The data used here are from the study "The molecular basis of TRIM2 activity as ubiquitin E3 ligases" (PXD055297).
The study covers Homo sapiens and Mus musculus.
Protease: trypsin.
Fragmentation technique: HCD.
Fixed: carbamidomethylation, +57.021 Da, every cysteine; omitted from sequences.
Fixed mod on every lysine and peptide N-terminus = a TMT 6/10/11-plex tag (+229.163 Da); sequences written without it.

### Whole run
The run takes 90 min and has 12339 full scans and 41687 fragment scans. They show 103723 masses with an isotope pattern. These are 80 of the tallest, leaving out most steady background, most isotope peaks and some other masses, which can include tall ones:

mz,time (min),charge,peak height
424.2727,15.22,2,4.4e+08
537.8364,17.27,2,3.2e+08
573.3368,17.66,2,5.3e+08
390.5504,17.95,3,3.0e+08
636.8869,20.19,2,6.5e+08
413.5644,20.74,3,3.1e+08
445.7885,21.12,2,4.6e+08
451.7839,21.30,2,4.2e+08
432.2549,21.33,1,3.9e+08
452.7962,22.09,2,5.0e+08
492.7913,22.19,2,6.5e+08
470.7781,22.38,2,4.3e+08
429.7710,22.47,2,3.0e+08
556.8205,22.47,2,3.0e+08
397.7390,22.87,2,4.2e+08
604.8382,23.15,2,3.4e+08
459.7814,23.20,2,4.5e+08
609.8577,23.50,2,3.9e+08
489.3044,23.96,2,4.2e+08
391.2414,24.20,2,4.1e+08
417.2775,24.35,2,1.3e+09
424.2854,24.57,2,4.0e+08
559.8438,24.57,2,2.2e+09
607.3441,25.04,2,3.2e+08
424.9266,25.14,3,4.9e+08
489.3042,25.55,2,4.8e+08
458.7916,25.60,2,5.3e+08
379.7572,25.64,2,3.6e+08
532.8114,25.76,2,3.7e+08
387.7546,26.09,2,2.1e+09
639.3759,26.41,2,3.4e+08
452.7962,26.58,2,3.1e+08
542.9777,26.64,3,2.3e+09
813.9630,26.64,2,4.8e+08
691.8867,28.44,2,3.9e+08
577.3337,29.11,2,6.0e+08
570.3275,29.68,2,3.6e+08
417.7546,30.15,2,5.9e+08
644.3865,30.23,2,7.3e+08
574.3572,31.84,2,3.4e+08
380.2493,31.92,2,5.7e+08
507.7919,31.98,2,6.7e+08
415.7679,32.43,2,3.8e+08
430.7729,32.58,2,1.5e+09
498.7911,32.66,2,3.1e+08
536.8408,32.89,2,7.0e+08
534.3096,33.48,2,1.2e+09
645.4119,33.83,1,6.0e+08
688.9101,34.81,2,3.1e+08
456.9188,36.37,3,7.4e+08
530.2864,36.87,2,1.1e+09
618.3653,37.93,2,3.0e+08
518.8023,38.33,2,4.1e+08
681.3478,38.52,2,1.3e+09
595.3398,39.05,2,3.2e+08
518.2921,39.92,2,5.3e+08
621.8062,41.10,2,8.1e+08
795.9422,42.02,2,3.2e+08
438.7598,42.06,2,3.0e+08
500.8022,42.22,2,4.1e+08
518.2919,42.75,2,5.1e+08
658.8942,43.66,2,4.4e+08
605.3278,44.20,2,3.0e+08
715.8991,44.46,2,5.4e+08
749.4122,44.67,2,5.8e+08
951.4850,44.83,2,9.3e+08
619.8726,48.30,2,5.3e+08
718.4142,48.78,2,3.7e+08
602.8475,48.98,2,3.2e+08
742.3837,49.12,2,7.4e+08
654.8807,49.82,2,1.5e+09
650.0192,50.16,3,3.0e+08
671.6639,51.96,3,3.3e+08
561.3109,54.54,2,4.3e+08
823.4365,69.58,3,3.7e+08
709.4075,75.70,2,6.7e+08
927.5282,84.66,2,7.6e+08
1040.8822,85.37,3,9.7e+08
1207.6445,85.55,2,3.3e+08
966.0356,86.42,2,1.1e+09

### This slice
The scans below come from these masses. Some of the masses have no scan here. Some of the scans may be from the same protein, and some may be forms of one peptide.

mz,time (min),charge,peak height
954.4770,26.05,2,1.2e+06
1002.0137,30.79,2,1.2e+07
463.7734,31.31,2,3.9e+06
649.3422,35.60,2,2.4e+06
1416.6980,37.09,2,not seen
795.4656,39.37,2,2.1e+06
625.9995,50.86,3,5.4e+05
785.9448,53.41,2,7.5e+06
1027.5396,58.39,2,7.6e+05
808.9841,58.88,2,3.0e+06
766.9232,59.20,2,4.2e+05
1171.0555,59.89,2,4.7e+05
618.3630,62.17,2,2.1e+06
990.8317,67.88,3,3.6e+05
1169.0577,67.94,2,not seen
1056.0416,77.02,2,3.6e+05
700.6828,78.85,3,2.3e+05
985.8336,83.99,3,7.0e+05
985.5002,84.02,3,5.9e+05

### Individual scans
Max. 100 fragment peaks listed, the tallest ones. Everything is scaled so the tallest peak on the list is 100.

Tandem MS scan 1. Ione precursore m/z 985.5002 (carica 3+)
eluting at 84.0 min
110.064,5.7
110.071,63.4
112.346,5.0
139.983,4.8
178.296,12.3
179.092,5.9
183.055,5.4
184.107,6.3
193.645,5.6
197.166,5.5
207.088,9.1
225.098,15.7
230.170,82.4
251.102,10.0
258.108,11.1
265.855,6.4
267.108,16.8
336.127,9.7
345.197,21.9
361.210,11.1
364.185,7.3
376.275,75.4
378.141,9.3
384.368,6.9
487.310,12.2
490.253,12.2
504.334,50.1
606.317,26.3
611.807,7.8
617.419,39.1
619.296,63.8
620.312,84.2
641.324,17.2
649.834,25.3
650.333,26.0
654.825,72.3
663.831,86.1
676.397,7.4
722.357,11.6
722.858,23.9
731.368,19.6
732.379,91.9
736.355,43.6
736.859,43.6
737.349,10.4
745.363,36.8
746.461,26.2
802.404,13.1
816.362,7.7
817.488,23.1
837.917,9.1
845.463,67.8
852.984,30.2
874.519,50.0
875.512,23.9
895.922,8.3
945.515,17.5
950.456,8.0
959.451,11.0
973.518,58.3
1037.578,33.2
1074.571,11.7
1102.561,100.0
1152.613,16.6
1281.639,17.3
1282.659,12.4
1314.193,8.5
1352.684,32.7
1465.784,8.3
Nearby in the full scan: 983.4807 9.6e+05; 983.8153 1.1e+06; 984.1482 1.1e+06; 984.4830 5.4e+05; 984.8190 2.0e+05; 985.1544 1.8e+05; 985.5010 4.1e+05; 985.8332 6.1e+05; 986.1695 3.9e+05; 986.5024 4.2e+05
Assignment: MEEILQEHSYIAEDYGAELQK
Assignment confidence: 0.99
Protein: Actin-related protein 5 (Actr5, Q80US4)
Marked peaks: b7 1102.561; b4 732.379; b9(2+) 663.831; b8(2+) 620.312; cleaved tag 230.170; y1 376.275; b9-H2O(2+) 654.825; b5 845.463; b3 619.296; immonium H 110.071; b6 973.518; y2 504.334; y6 874.519; b10-NH3(2+) 736.859; b10-H2O(2+) 736.355; y3 617.419; b10(2+) 745.363; y7 1037.578; y10 1352.684; y4 746.461; y5 817.488; y9 1281.639; y9(2+) 641.324; int. EH 267.108; y8 1152.613; int. HS 225.098; y2-NH3 487.310; b2 490.253; a7 1074.571; int. QE 258.108; b1 361.210; b14(2+) 959.451; int. SY 251.102; int. HS-H2O 207.088; y11 1465.784; b14-H2O(2+) 950.456; b8-NH3(2+) 611.807; int. SYI 364.185

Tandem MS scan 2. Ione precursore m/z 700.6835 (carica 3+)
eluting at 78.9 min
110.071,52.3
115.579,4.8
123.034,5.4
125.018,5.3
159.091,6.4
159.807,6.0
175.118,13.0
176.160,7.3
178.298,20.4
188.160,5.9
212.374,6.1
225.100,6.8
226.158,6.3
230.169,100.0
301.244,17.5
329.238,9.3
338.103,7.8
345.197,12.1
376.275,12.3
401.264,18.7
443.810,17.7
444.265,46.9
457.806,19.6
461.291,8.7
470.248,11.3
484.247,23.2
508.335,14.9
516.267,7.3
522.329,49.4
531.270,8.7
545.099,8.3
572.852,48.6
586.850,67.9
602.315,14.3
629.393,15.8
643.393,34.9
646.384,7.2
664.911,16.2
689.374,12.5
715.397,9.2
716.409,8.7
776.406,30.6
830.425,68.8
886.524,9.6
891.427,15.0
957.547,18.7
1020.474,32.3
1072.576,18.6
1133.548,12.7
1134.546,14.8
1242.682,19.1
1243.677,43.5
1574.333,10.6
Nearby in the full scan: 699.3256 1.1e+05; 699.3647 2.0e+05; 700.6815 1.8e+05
Assignment: DWALDHLEDSGAWVTR
Assignment confidence: 0.99
Protein: Actin-related protein 5 (Actr5, Q80US4)
Marked peaks: cleaved tag 230.169; b5 830.425; immonium H 110.071; y9 1020.474; y7 776.406; b6(2+) 484.247; y8 891.427; y10+i 1134.546; b3 602.315; y1 175.118; y10 1133.548; y6 689.374; b1 345.197; b4 715.397; b2 531.270; immonium W 159.091

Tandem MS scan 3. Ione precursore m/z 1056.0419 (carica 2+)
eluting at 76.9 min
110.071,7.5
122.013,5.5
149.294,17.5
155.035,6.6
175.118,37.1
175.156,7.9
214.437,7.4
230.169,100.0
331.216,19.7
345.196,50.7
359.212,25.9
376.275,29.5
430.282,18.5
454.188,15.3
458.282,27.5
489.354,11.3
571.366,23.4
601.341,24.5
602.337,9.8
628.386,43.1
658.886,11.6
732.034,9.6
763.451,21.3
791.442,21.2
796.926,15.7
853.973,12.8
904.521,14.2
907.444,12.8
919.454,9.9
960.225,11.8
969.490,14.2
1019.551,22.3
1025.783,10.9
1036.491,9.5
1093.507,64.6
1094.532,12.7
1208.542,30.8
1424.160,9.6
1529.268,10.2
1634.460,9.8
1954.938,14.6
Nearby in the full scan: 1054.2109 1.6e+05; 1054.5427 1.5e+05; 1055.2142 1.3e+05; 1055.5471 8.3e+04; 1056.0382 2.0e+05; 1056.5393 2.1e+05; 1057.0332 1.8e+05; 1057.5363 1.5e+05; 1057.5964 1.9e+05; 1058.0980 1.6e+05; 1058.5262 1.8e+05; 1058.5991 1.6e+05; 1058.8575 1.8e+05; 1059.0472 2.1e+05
Assignment: DLLGYLNGEASTSASIDR
Assignment confidence: 0.99
Protein: Parafibromin (Cdc73, Q8JZM7)
Marked peaks: cleaved tag 230.169; y11 1093.507; b1 345.196; b4 628.386; y1 175.118; b2 458.282; b3 571.366; a5 763.451; b5 791.442; a2 430.282; b6 904.521; y9 907.444; y10 1036.491

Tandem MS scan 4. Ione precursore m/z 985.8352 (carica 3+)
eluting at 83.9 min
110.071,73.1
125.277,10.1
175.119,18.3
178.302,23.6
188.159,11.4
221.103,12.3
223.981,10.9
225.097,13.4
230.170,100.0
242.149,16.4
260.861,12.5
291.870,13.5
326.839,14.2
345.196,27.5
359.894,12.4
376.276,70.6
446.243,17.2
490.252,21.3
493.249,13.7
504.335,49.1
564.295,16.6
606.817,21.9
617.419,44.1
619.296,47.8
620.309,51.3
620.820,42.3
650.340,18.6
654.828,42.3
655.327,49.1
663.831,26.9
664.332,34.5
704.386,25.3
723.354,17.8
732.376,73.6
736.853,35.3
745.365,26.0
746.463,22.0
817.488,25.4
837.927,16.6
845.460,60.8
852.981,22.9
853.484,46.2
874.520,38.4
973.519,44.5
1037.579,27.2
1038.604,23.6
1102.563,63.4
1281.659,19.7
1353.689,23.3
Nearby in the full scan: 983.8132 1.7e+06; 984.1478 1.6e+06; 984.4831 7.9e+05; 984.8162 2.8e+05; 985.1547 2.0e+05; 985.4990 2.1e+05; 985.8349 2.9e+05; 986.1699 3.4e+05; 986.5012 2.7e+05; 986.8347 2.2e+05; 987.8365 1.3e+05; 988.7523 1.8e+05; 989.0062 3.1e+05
Assignment: MEEILQEHSYIAEDYGAELQK via the M+1 peak
Assignment confidence: 0.99
Protein: Actin-related protein 5 (Actr5, Q80US4)
Marked peaks: cleaved tag 230.170; b4 732.376; immonium H 110.071; y1 376.276; b7 1102.563; b5 845.460; b8(2+) 620.309; y2 504.335; b9-NH3(2+) 655.327; b3 619.296; b6 973.519; y3 617.419; b9-H2O(2+) 654.828; y6 874.520; b10-NH3(2+) 736.853; b9(2+)+i 664.332; y7 1037.579; b9(2+) 663.831; b10(2+) 745.365; y5 817.488; a4 704.386; y4 746.463; b2 490.252; y9 1281.659; int. LQ 242.149; int. HS 225.097

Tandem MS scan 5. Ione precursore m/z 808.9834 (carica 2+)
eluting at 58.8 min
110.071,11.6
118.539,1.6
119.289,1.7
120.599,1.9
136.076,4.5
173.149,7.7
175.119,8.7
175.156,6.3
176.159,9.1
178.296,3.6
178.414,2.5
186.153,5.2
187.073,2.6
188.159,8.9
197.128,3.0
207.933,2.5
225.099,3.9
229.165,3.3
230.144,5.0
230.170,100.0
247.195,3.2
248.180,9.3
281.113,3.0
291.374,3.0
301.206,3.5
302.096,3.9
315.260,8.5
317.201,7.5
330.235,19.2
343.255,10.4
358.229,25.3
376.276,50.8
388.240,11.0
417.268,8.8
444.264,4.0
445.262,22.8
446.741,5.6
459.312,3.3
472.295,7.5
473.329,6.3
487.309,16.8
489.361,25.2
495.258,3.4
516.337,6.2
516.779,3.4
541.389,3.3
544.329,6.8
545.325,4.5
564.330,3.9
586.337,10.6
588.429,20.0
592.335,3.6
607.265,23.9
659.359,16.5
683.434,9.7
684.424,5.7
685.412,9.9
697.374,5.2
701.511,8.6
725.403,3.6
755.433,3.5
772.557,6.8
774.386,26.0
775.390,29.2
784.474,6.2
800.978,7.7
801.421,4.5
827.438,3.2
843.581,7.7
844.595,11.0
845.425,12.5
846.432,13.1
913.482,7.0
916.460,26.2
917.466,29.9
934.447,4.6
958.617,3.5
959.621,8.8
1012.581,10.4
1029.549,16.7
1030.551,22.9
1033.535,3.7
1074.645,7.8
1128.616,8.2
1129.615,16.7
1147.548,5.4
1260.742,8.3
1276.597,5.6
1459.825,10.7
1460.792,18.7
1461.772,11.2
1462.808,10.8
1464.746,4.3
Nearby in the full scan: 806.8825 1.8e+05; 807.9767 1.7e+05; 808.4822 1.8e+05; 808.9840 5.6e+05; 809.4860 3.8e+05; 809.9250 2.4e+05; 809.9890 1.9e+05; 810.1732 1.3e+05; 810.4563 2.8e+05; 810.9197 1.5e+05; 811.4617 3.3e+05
Assignment: QSVDDAAIVIK
Assignment confidence: 0.99
Protein: Interleukin enhancer-binding factor 3 (Ilf3, Q9Z1X4)
Marked peaks: cleaved tag 230.170; y1 376.276; b7+i 917.466; b7 916.460; b5 774.386; b1 358.229; y2 489.361; b2 445.262; y3 588.429; a1 330.235; b8 1029.549; b4 659.359; b6+i 846.432; b6 845.425; a2 417.268; y4 701.511; b9 1128.616; y6 843.581; y5 772.557; b3 544.329; a3 516.337; int. DDA 302.096; y7 958.617

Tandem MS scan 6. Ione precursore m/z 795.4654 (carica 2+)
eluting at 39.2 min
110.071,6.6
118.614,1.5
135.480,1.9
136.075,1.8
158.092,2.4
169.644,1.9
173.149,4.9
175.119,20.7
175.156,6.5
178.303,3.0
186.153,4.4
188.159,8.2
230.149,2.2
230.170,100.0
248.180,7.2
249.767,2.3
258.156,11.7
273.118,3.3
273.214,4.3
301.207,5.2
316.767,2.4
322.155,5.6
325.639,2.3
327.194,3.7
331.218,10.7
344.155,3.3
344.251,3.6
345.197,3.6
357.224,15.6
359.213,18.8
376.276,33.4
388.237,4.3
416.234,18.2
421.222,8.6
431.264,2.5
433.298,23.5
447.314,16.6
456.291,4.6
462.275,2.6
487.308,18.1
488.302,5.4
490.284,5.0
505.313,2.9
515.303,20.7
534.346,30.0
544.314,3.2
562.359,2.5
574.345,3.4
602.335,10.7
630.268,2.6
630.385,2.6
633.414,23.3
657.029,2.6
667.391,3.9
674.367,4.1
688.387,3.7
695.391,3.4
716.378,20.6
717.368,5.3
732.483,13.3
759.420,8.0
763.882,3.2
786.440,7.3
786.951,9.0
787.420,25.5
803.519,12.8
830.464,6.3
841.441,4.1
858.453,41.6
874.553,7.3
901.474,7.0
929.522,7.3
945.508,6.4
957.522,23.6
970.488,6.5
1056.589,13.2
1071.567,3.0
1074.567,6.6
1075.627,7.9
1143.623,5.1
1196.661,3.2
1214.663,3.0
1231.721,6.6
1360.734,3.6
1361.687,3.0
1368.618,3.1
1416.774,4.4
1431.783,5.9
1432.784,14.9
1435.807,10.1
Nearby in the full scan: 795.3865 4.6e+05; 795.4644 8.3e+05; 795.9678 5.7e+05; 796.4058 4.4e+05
Assignment: EGVSNAAVVSAK
Assignment confidence: 0.99
Protein: Ectoderm-neural cortex protein 1 (Enc1, O35709)
Marked peaks: cleaved tag 230.170; b7 858.453; y1 376.276; y3 534.346; b6 787.420; b8 957.522; y4 633.414; b3 515.303; b5 716.378; b1 359.213; b2 416.234; a3 487.308; y2 447.314; y5 732.483; b9 1056.589; y6 803.519; a1 331.218; b4 602.335; precursor-NH3(2+) 786.951; a6 759.420; y9 1075.627; y7 874.553; a8 929.522; y11 1231.721; b10 1143.623; a2 388.237; a5 688.387; int. SNAA 344.155; int. SNA 273.118; b11 1214.663

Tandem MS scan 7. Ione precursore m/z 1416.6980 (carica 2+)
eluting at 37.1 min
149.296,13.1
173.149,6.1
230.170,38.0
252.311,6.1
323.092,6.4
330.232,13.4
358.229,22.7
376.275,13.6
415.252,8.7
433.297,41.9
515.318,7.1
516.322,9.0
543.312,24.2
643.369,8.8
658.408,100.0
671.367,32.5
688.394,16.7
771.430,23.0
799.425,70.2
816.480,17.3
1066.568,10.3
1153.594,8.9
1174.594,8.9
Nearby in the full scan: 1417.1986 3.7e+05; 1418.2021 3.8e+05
Assignment: QGQQQPYNQSQYSSYGTPQGK
Assignment confidence: 0.99
Protein: Interleukin enhancer-binding factor 3 (Ilf3, Q9Z1X4)
Marked peaks: y4 658.408; b5 799.425; y2 433.297; cleaved tag 230.170; b4 671.367; b3 543.312; a5 771.430; b1 358.229; y6 816.480; y1 376.275; a1 330.232; y8 1066.568; y9 1153.594; a4 643.369; b2 415.252; a3 515.318

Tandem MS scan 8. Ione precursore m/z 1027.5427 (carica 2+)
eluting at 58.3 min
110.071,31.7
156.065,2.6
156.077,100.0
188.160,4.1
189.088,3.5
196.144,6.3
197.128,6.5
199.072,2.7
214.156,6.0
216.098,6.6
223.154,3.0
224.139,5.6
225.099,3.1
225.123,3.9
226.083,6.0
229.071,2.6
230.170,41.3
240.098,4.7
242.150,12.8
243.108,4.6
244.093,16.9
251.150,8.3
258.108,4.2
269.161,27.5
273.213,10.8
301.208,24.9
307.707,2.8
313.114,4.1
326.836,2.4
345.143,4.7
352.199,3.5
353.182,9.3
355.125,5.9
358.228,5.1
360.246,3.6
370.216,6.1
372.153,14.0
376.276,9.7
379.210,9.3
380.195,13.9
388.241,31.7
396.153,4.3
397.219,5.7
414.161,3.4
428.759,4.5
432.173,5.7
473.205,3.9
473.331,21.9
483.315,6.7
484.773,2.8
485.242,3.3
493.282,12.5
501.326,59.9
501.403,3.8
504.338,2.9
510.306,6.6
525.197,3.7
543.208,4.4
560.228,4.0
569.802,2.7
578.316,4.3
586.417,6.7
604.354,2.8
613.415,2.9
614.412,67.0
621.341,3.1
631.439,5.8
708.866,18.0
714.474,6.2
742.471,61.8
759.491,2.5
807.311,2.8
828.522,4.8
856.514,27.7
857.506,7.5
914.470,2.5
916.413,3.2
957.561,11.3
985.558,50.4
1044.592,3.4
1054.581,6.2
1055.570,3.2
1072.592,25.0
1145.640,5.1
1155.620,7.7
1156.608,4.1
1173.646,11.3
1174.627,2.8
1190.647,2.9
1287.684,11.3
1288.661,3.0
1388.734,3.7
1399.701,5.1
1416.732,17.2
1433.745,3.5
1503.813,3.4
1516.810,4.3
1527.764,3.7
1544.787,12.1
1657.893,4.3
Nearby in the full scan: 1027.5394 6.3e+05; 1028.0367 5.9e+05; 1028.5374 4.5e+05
Assignment: ASLLQNESTNEQLQIH
Assignment confidence: 0.99
Protein: COP9 signalosome complex subunit 4 (Cops4, O88544)
Marked peaks: y1 156.077; b4 614.412; b5 742.471; b3 501.326; b7 985.558; cleaved tag 230.170; b2 388.241; immonium H 110.071; b6 856.514; y2 269.161; b8 1072.592; b1 301.208; a3 473.331; b11 1416.732; int. NE 244.093; int. QNE 372.153; y3-NH3 380.195; int. LQ 242.150; y4-NH3 493.282; b12 1544.787; b9 1173.646; b10 1287.684; a7 957.561; a1 273.213; y3-H2O 379.210; y2-H2O 251.150; b9-H2O 1155.620; b3-H2O 483.315; a4 586.417; y4 510.306; int. TN 216.098; b8-H2O 1054.581; a5 714.474; int. LQ-CO 214.156; int. NE-H2O 226.083; int. NEST 432.173; y3 397.219; b11-NH3 1399.701; a9 1145.640; a6 828.522; int. TNE 345.143; int. EQ-H2O 240.098; int. QN 243.108; int. EQ 258.108; b9-NH3 1156.608; int. TNEQ 473.205; a11 1388.734; b12-NH3 1527.764; a2 360.246; int. ST 189.088; a8 1044.592; int. LQNE 485.242; b8-NH3 1055.570; y5-NH3 621.341

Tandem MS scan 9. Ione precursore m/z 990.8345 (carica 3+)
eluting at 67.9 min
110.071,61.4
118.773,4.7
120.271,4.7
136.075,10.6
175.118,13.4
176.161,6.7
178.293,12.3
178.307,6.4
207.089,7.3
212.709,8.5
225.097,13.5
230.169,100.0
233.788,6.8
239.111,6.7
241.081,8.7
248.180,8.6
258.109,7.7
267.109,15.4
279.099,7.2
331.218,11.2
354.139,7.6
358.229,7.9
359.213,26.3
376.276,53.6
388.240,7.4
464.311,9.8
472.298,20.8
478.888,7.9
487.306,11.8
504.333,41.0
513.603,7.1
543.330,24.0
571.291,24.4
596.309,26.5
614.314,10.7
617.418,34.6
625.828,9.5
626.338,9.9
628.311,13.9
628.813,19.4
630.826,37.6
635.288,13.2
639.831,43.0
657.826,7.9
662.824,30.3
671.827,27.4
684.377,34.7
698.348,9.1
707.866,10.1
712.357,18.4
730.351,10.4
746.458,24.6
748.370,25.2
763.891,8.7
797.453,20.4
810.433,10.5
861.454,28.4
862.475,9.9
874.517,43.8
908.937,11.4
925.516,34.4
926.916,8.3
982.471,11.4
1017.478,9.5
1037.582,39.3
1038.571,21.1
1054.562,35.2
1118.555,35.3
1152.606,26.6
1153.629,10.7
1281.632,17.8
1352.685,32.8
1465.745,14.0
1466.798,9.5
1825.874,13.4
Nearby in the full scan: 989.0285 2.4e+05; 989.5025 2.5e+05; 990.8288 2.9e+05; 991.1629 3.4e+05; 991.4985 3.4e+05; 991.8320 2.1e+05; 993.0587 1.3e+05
Compared with scan 1, this peptide measures about 16.00 Da heavier. Recurring here: scan 1's y1, y2, y3, y4, y6, y7, y8 and y10. Shifted by that mass, divided by the ion's charge: scan 1's b3 to 635.288, b4 to 748.370, b5 to 861.454, b7 to 1118.555, b8(2+) to 628.311.
Assignment: M(ox)EEILQEHSYIAEDYGAELQK
Assignment confidence: 0.99
Protein: Actin-related protein 5 (Actr5, Q80US4)
Marked peaks: cleaved tag 230.169; immonium H 110.071; y1 376.276; y6 874.517; y2 504.333; y7 1037.582; b7 1118.555; b7-CH4SO 1054.562; b4-CH4SO 684.377; y3 617.418; b6-CH4SO 925.516; y10 1352.685; b9-H2O(2+) 662.824; b5 861.454; b9(2+) 671.827; y8 1152.606; b4 748.370; y4 746.458; b3-CH4SO 571.291; b5-CH4SO 797.453; b8(2+)+i 628.813; int. EH 267.109; b8(2+) 628.311; int. HS 225.097; b3 635.288; y2-NH3 487.306; immonium Y 136.075; int. QE 258.109; int. EHS 354.139; int. HS-H2O 207.089; int. DY 279.099; int. EH-CO 239.111

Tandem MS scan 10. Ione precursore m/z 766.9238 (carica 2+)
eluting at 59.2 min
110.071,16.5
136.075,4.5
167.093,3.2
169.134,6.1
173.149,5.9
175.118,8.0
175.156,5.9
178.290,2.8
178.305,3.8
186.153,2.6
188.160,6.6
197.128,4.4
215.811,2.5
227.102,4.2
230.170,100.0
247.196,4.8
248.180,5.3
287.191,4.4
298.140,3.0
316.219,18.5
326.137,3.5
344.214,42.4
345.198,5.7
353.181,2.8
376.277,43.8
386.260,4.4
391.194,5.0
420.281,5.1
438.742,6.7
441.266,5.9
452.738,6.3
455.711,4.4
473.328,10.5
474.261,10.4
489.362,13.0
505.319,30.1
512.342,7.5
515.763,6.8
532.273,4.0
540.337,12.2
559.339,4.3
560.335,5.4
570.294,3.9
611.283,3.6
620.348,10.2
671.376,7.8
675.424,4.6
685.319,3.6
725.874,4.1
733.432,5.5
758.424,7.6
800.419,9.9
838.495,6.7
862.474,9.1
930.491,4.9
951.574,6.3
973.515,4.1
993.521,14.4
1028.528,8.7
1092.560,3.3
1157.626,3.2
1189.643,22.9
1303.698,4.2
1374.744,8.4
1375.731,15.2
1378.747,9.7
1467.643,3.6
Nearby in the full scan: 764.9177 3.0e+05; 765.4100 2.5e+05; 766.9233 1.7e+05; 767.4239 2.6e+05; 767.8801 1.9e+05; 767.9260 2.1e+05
Assignment: NPVMELN(deam)EK
Assignment confidence: 0.99
Protein: Interleukin enhancer-binding factor 3 (Ilf3, Q9Z1X4) (or a close relative)
Marked peaks: cleaved tag 230.170; y1 376.277; b1 344.214; y2 505.319; y8 1189.643; a1 316.219; y6 993.521; b3 540.337; y3 620.348; b5 800.419; y5 862.474; b7 1028.528; b4 671.376; a3 512.342; int. PV-CO 169.134; b2 441.266; y4 733.432; int. PV 197.128; int. PVMEL 570.294; int. PVMELN(deam) 685.319

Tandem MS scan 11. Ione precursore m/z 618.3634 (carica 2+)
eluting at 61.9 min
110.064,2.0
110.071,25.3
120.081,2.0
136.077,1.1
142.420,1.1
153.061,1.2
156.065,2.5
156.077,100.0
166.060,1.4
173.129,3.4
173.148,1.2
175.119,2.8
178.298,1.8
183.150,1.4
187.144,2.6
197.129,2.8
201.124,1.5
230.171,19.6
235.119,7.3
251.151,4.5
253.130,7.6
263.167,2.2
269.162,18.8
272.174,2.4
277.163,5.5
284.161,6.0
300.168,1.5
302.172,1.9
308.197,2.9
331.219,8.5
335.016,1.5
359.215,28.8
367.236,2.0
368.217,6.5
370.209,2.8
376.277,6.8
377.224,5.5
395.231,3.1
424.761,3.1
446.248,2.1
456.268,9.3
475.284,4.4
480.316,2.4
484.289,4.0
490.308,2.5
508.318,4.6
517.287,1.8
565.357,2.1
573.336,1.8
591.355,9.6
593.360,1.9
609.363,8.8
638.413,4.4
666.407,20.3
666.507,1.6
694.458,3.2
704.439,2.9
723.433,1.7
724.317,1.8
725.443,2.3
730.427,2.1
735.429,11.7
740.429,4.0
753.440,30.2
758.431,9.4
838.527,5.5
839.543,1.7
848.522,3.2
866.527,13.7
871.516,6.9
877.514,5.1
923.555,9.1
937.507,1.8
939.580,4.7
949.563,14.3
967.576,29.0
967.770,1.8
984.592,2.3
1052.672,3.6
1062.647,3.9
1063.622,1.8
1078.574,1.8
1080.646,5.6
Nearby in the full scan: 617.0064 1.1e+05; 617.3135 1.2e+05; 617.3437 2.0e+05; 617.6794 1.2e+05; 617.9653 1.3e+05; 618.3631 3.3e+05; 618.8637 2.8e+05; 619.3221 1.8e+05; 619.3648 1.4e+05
Assignment: EPPLSLTIH
Assignment confidence: 0.99
Protein: Interleukin enhancer-binding factor 3 (Ilf3, Q9Z1X4)
Marked peaks: y1 156.077; b5 753.440; b7 967.576; b1 359.215; immonium H 110.071; b4 666.407; cleaved tag 230.171; y2 269.162; b7-H2O 949.563; b6 866.527; b5-H2O 735.429; b2 456.268; precursor-H2O(2+) 609.363; a1 331.219; int. SLT-H2O 284.161; b8 1080.646; a6 838.527; y8 877.514; a7 939.580; int. PPLSL 508.318; y2-H2O 251.151; a4 638.413; b8-H2O 1062.647; int. LS-CO 173.129; b6-H2O 848.522; int. PPLS 395.231; int. PPL 308.197; y3 370.209; a5 725.443; int. SLT 302.172; int. LS 201.124

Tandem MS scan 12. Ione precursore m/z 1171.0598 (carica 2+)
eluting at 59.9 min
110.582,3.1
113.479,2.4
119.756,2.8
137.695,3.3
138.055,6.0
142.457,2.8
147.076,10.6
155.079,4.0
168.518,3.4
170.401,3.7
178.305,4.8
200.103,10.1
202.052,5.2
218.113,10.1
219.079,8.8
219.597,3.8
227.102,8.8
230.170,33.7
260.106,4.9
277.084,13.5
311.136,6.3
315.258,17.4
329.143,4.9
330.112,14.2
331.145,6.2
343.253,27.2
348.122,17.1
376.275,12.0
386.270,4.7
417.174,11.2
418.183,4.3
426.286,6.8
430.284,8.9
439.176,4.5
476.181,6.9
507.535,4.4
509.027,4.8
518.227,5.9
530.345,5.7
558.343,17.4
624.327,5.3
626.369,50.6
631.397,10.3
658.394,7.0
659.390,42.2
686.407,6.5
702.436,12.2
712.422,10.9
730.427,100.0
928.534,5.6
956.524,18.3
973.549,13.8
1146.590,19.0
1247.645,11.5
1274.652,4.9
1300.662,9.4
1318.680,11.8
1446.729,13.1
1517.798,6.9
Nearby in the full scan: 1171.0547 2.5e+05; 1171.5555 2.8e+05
Assignment: ISQTAPEW(kyn)TAQAMEAQM(ox)AQ
Assignment confidence: 0.80
Could also be: ISQTAPEW(kyn)TAQAM(ox)EAQMAQ [0.10]
Localization is not certain.
Protein: COP9 signalosome complex subunit 4 (Cops4, O88544)
Marked peaks (first sequence): b5 730.427; b4 659.390; cleaved tag 230.170; b1 343.253; b8 1146.590; b7 956.524; b3 558.343; a1 315.258; y3-NH3 348.122; b11 1446.729; a5 702.436; b10 1318.680; b9 1247.645; int. PEW(kyn) 417.174; b5-H2O 712.422; y1 147.076; a4 631.397; y2 218.113; y2-H2O 200.103; b10-H2O 1300.662; b2 430.284; int. PE 227.102; int. M(ox)A 219.079; y4-NH3 476.181; int. EAQ-H2O 311.136; int. QAM 331.145; a3 530.345; int. EAQ 329.143

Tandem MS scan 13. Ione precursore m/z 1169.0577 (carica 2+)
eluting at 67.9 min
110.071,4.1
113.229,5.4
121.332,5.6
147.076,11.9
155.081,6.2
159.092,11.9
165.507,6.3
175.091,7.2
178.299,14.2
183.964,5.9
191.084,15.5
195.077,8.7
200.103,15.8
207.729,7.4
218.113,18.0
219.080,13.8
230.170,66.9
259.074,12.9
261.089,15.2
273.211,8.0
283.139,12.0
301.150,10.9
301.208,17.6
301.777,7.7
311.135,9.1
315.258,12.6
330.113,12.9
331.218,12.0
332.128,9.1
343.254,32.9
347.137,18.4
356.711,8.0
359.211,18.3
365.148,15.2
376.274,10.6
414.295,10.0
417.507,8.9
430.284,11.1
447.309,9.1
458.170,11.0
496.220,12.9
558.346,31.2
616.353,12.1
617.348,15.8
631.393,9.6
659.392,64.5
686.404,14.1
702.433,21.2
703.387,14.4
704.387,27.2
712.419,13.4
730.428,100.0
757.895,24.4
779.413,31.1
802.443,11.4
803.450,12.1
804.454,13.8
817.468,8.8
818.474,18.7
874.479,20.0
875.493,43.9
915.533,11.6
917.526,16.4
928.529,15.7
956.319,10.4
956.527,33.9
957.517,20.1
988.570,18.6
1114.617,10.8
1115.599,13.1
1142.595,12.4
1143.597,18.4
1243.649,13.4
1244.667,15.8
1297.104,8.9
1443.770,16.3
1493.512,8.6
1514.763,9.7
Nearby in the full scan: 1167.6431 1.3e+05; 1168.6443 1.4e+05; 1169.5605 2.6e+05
Assignment: ISQTAPEWTAQAMEAQM(ox)AQ
Assignment confidence: 0.75
Could also be: ISQTAPEWTAQAM(ox)EAQMAQ [0.25]
Localization is not certain.
Protein: COP9 signalosome complex subunit 4 (Cops4, O88544)
Marked peaks (first sequence): b5 730.428; cleaved tag 230.170; b4 659.392; b7 956.527; b1 343.254; b3 558.346; a5 702.433; y3-H2O 347.137; y2 218.113; y2-H2O 200.103; a7 928.529; y3 365.148; b9 1243.649; b5-H2O 712.419; a1 315.258; b8 1142.595; immonium W 159.092; y1 147.076; b2 430.284; y3-CH4SO 301.150; a4 631.393; int. AME 332.128

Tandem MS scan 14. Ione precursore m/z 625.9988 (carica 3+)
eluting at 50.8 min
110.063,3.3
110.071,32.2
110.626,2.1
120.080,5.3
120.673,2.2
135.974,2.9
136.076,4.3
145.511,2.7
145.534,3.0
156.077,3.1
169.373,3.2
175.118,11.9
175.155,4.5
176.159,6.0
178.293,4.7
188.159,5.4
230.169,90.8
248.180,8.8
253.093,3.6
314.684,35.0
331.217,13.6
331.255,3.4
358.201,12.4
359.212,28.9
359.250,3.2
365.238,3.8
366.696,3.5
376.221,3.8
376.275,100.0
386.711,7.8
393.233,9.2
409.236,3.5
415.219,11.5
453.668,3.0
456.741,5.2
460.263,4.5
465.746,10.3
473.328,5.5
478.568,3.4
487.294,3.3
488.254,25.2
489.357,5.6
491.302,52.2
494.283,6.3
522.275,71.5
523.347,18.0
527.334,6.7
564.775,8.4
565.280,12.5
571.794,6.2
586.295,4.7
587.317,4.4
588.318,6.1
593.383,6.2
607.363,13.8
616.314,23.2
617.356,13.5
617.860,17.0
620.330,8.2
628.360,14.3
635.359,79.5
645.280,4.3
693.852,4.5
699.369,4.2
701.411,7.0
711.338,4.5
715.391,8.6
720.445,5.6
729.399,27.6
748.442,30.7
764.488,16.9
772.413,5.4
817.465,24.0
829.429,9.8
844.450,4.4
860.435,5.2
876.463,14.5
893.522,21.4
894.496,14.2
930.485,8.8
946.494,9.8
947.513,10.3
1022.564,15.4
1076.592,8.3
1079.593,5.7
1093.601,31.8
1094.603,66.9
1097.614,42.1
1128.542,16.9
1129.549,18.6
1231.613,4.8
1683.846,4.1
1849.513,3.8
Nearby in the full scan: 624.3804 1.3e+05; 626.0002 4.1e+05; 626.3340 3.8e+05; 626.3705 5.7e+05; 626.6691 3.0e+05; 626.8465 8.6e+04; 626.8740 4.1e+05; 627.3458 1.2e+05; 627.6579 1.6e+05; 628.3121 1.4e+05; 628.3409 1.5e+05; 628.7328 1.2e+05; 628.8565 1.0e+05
Assignment: YELIS(-h2o)ETGGSHDK
Assignment confidence: 0.90
Protein: Interleukin enhancer-binding factor 3 (Ilf3, Q9Z1X4) (or a close relative)
Marked peaks: y1 376.275; cleaved tag 230.169; b3 635.359; b2 522.275; y2 491.302; y3(2+) 314.684; immonium H 110.071; b4 748.442; b5 817.465; y9+i 1129.549; y9 1128.542; y3 628.360; a3 607.363; y4(2+) 358.201; y6(2+) 415.219; y7(2+) 465.746; y6 829.429; b1 393.233; y7 930.485; y4 715.391; y9(2+) 564.775; y5(2+) 386.711; a2 494.283; a4 720.445; y5 772.413; y7-H2O(2+) 456.741; immonium Y 136.076; a1 365.238; int. HD 253.093; y1-NH3 359.250

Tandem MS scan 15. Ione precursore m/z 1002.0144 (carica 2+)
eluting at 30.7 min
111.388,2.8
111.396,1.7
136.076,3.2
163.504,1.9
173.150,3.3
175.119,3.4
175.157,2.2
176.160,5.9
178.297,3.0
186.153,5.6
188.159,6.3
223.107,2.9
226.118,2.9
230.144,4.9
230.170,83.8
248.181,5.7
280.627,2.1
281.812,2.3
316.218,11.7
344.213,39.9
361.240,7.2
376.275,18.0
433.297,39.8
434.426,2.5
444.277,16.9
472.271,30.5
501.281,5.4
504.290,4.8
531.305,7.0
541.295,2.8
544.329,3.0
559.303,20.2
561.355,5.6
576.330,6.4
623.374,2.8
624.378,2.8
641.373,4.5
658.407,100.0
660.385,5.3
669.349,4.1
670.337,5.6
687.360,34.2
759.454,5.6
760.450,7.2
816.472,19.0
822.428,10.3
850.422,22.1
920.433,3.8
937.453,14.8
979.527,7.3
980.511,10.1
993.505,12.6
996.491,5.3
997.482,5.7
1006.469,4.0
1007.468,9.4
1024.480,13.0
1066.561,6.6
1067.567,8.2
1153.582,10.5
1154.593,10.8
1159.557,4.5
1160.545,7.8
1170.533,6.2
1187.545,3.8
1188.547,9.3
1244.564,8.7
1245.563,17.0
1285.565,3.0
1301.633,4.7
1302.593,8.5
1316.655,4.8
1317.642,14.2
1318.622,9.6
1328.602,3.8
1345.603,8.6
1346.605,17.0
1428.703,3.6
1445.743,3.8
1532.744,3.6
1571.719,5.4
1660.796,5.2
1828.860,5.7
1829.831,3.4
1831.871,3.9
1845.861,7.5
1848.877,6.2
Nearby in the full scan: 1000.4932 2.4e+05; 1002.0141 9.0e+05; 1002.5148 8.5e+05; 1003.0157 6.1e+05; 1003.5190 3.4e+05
Compared with scan 7, the neutral mass is about 829.37 Da lighter. Recurring here: that scan's y1, y2, y4, y6 and y8.
Assignment: NQSQYSSYGTPQGK
Assignment confidence: 0.99
Protein: Interleukin enhancer-binding factor 3 (Ilf3, Q9Z1X4)
Marked peaks: y4 658.407; cleaved tag 230.170; b1 344.213; y2 433.297; b4 687.360; b2 472.271; b5 850.422; b3 559.303; y6 816.472; y1 376.275; a2 444.277; b6 937.453; b7 1024.480; precursor-NH3(2+) 993.505; a1 316.218; a5 822.428; b7-NH3 1007.468; b9 1244.564; b10 1345.603; y8+i 1067.567; y7 979.527; a3 531.305; y8 1066.561; b8-NH3 1170.533; y5 759.454; y3 561.355; b4-NH3 670.337; a7 996.491; y10 1316.655; a8 1159.557; y4-NH3 641.373; b4-H2O 669.349; b7-H2O 1006.469; b6-NH3 920.433; b8 1187.545; b10-NH3 1328.602; immonium Y 136.076; y3-NH3 544.329; int. PQ 226.118; b3-H2O 541.295

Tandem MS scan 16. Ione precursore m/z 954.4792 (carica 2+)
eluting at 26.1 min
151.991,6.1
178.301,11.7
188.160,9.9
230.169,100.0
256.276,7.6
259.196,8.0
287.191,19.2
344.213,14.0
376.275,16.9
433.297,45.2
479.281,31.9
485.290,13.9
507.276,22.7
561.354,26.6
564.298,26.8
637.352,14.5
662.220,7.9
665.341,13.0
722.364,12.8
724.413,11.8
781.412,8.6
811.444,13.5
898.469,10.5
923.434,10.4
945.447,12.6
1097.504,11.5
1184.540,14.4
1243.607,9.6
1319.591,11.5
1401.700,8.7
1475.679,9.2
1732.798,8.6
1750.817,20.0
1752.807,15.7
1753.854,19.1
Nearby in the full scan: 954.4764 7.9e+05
Assignment: GGYGTGSGGSSSYQGK
Assignment confidence: 0.99
Protein: Interleukin enhancer-binding factor 3 (Ilf3, Q9Z1X4)
Marked peaks: cleaved tag 230.169; y2 433.297; a3 479.281; b4 564.298; y3 561.354; b3 507.276; b1 287.191; y1 376.275; a5 637.352; b12 1184.540; b2 344.213; y5 811.444; b5 665.341; b6 722.364; y4 724.413; b11 1097.504; y6 898.469; b9 923.434; y11 1243.607; a1 259.196

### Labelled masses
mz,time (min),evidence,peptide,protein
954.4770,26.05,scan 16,GGYGTGSGGSSSYQGK,Ilf3
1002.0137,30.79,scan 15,NQSQYSSYGTPQGK,Ilf3
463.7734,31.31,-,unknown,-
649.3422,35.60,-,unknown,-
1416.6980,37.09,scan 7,QGQQQPYNQSQYSSYGTPQGK,Ilf3
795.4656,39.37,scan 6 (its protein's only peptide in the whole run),EGVSNAAVVSAK,Enc1 (rests on one peptide)
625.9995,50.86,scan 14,YELIS(-h2o)ETGGSHDK,Ilf3 (or a close relative)
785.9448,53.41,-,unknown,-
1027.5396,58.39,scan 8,ASLLQNESTNEQLQIH,Cops4
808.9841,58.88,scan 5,QSVDDAAIVIK,Ilf3
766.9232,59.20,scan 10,NPVMELN(deam)EK,Ilf3 (or a close relative)
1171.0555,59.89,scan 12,ISQTAPEW(kyn)TAQAMEAQM(ox)AQ (site uncertain),Cops4
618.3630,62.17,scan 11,EPPLSLTIH,Ilf3
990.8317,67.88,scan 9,M(ox)EEILQEHSYIAEDYGAELQK,Actr5
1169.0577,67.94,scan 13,ISQTAPEWTAQAMEAQM(ox)AQ (site uncertain),Cops4
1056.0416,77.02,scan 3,DLLGYLNGEASTSASIDR,Cdc73
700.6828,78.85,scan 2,DWALDHLEDSGAWVTR,Actr5
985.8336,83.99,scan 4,MEEILQEHSYIAEDYGAELQK via the M+1 peak,Actr5
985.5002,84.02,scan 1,MEEILQEHSYIAEDYGAELQK,Actr5

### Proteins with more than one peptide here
- Scans 1, 2, 4 and 9: 2 peptides of Actin-related protein 5 (Actr5, Q80US4). These scans cover residues 242-262 and 540-555 of its 605 residues.
- Scans 5, 7, 10, 11, 14, 15 and 16: 7 peptides of Interleukin enhancer-binding factor 3 (Ilf3, Q9Z1X4). These scans cover residues 148-158, 162-170, 527-535, 541-553, 754-774 and 837-852 of its 898 residues. 2 of the peptides could also come from a close relative.
- Scans 8, 12 and 13: 2 peptides of COP9 signalosome complex subunit 4 (Cops4, O88544). These scans cover residues 171-186 and 388-406 of its 406 residues.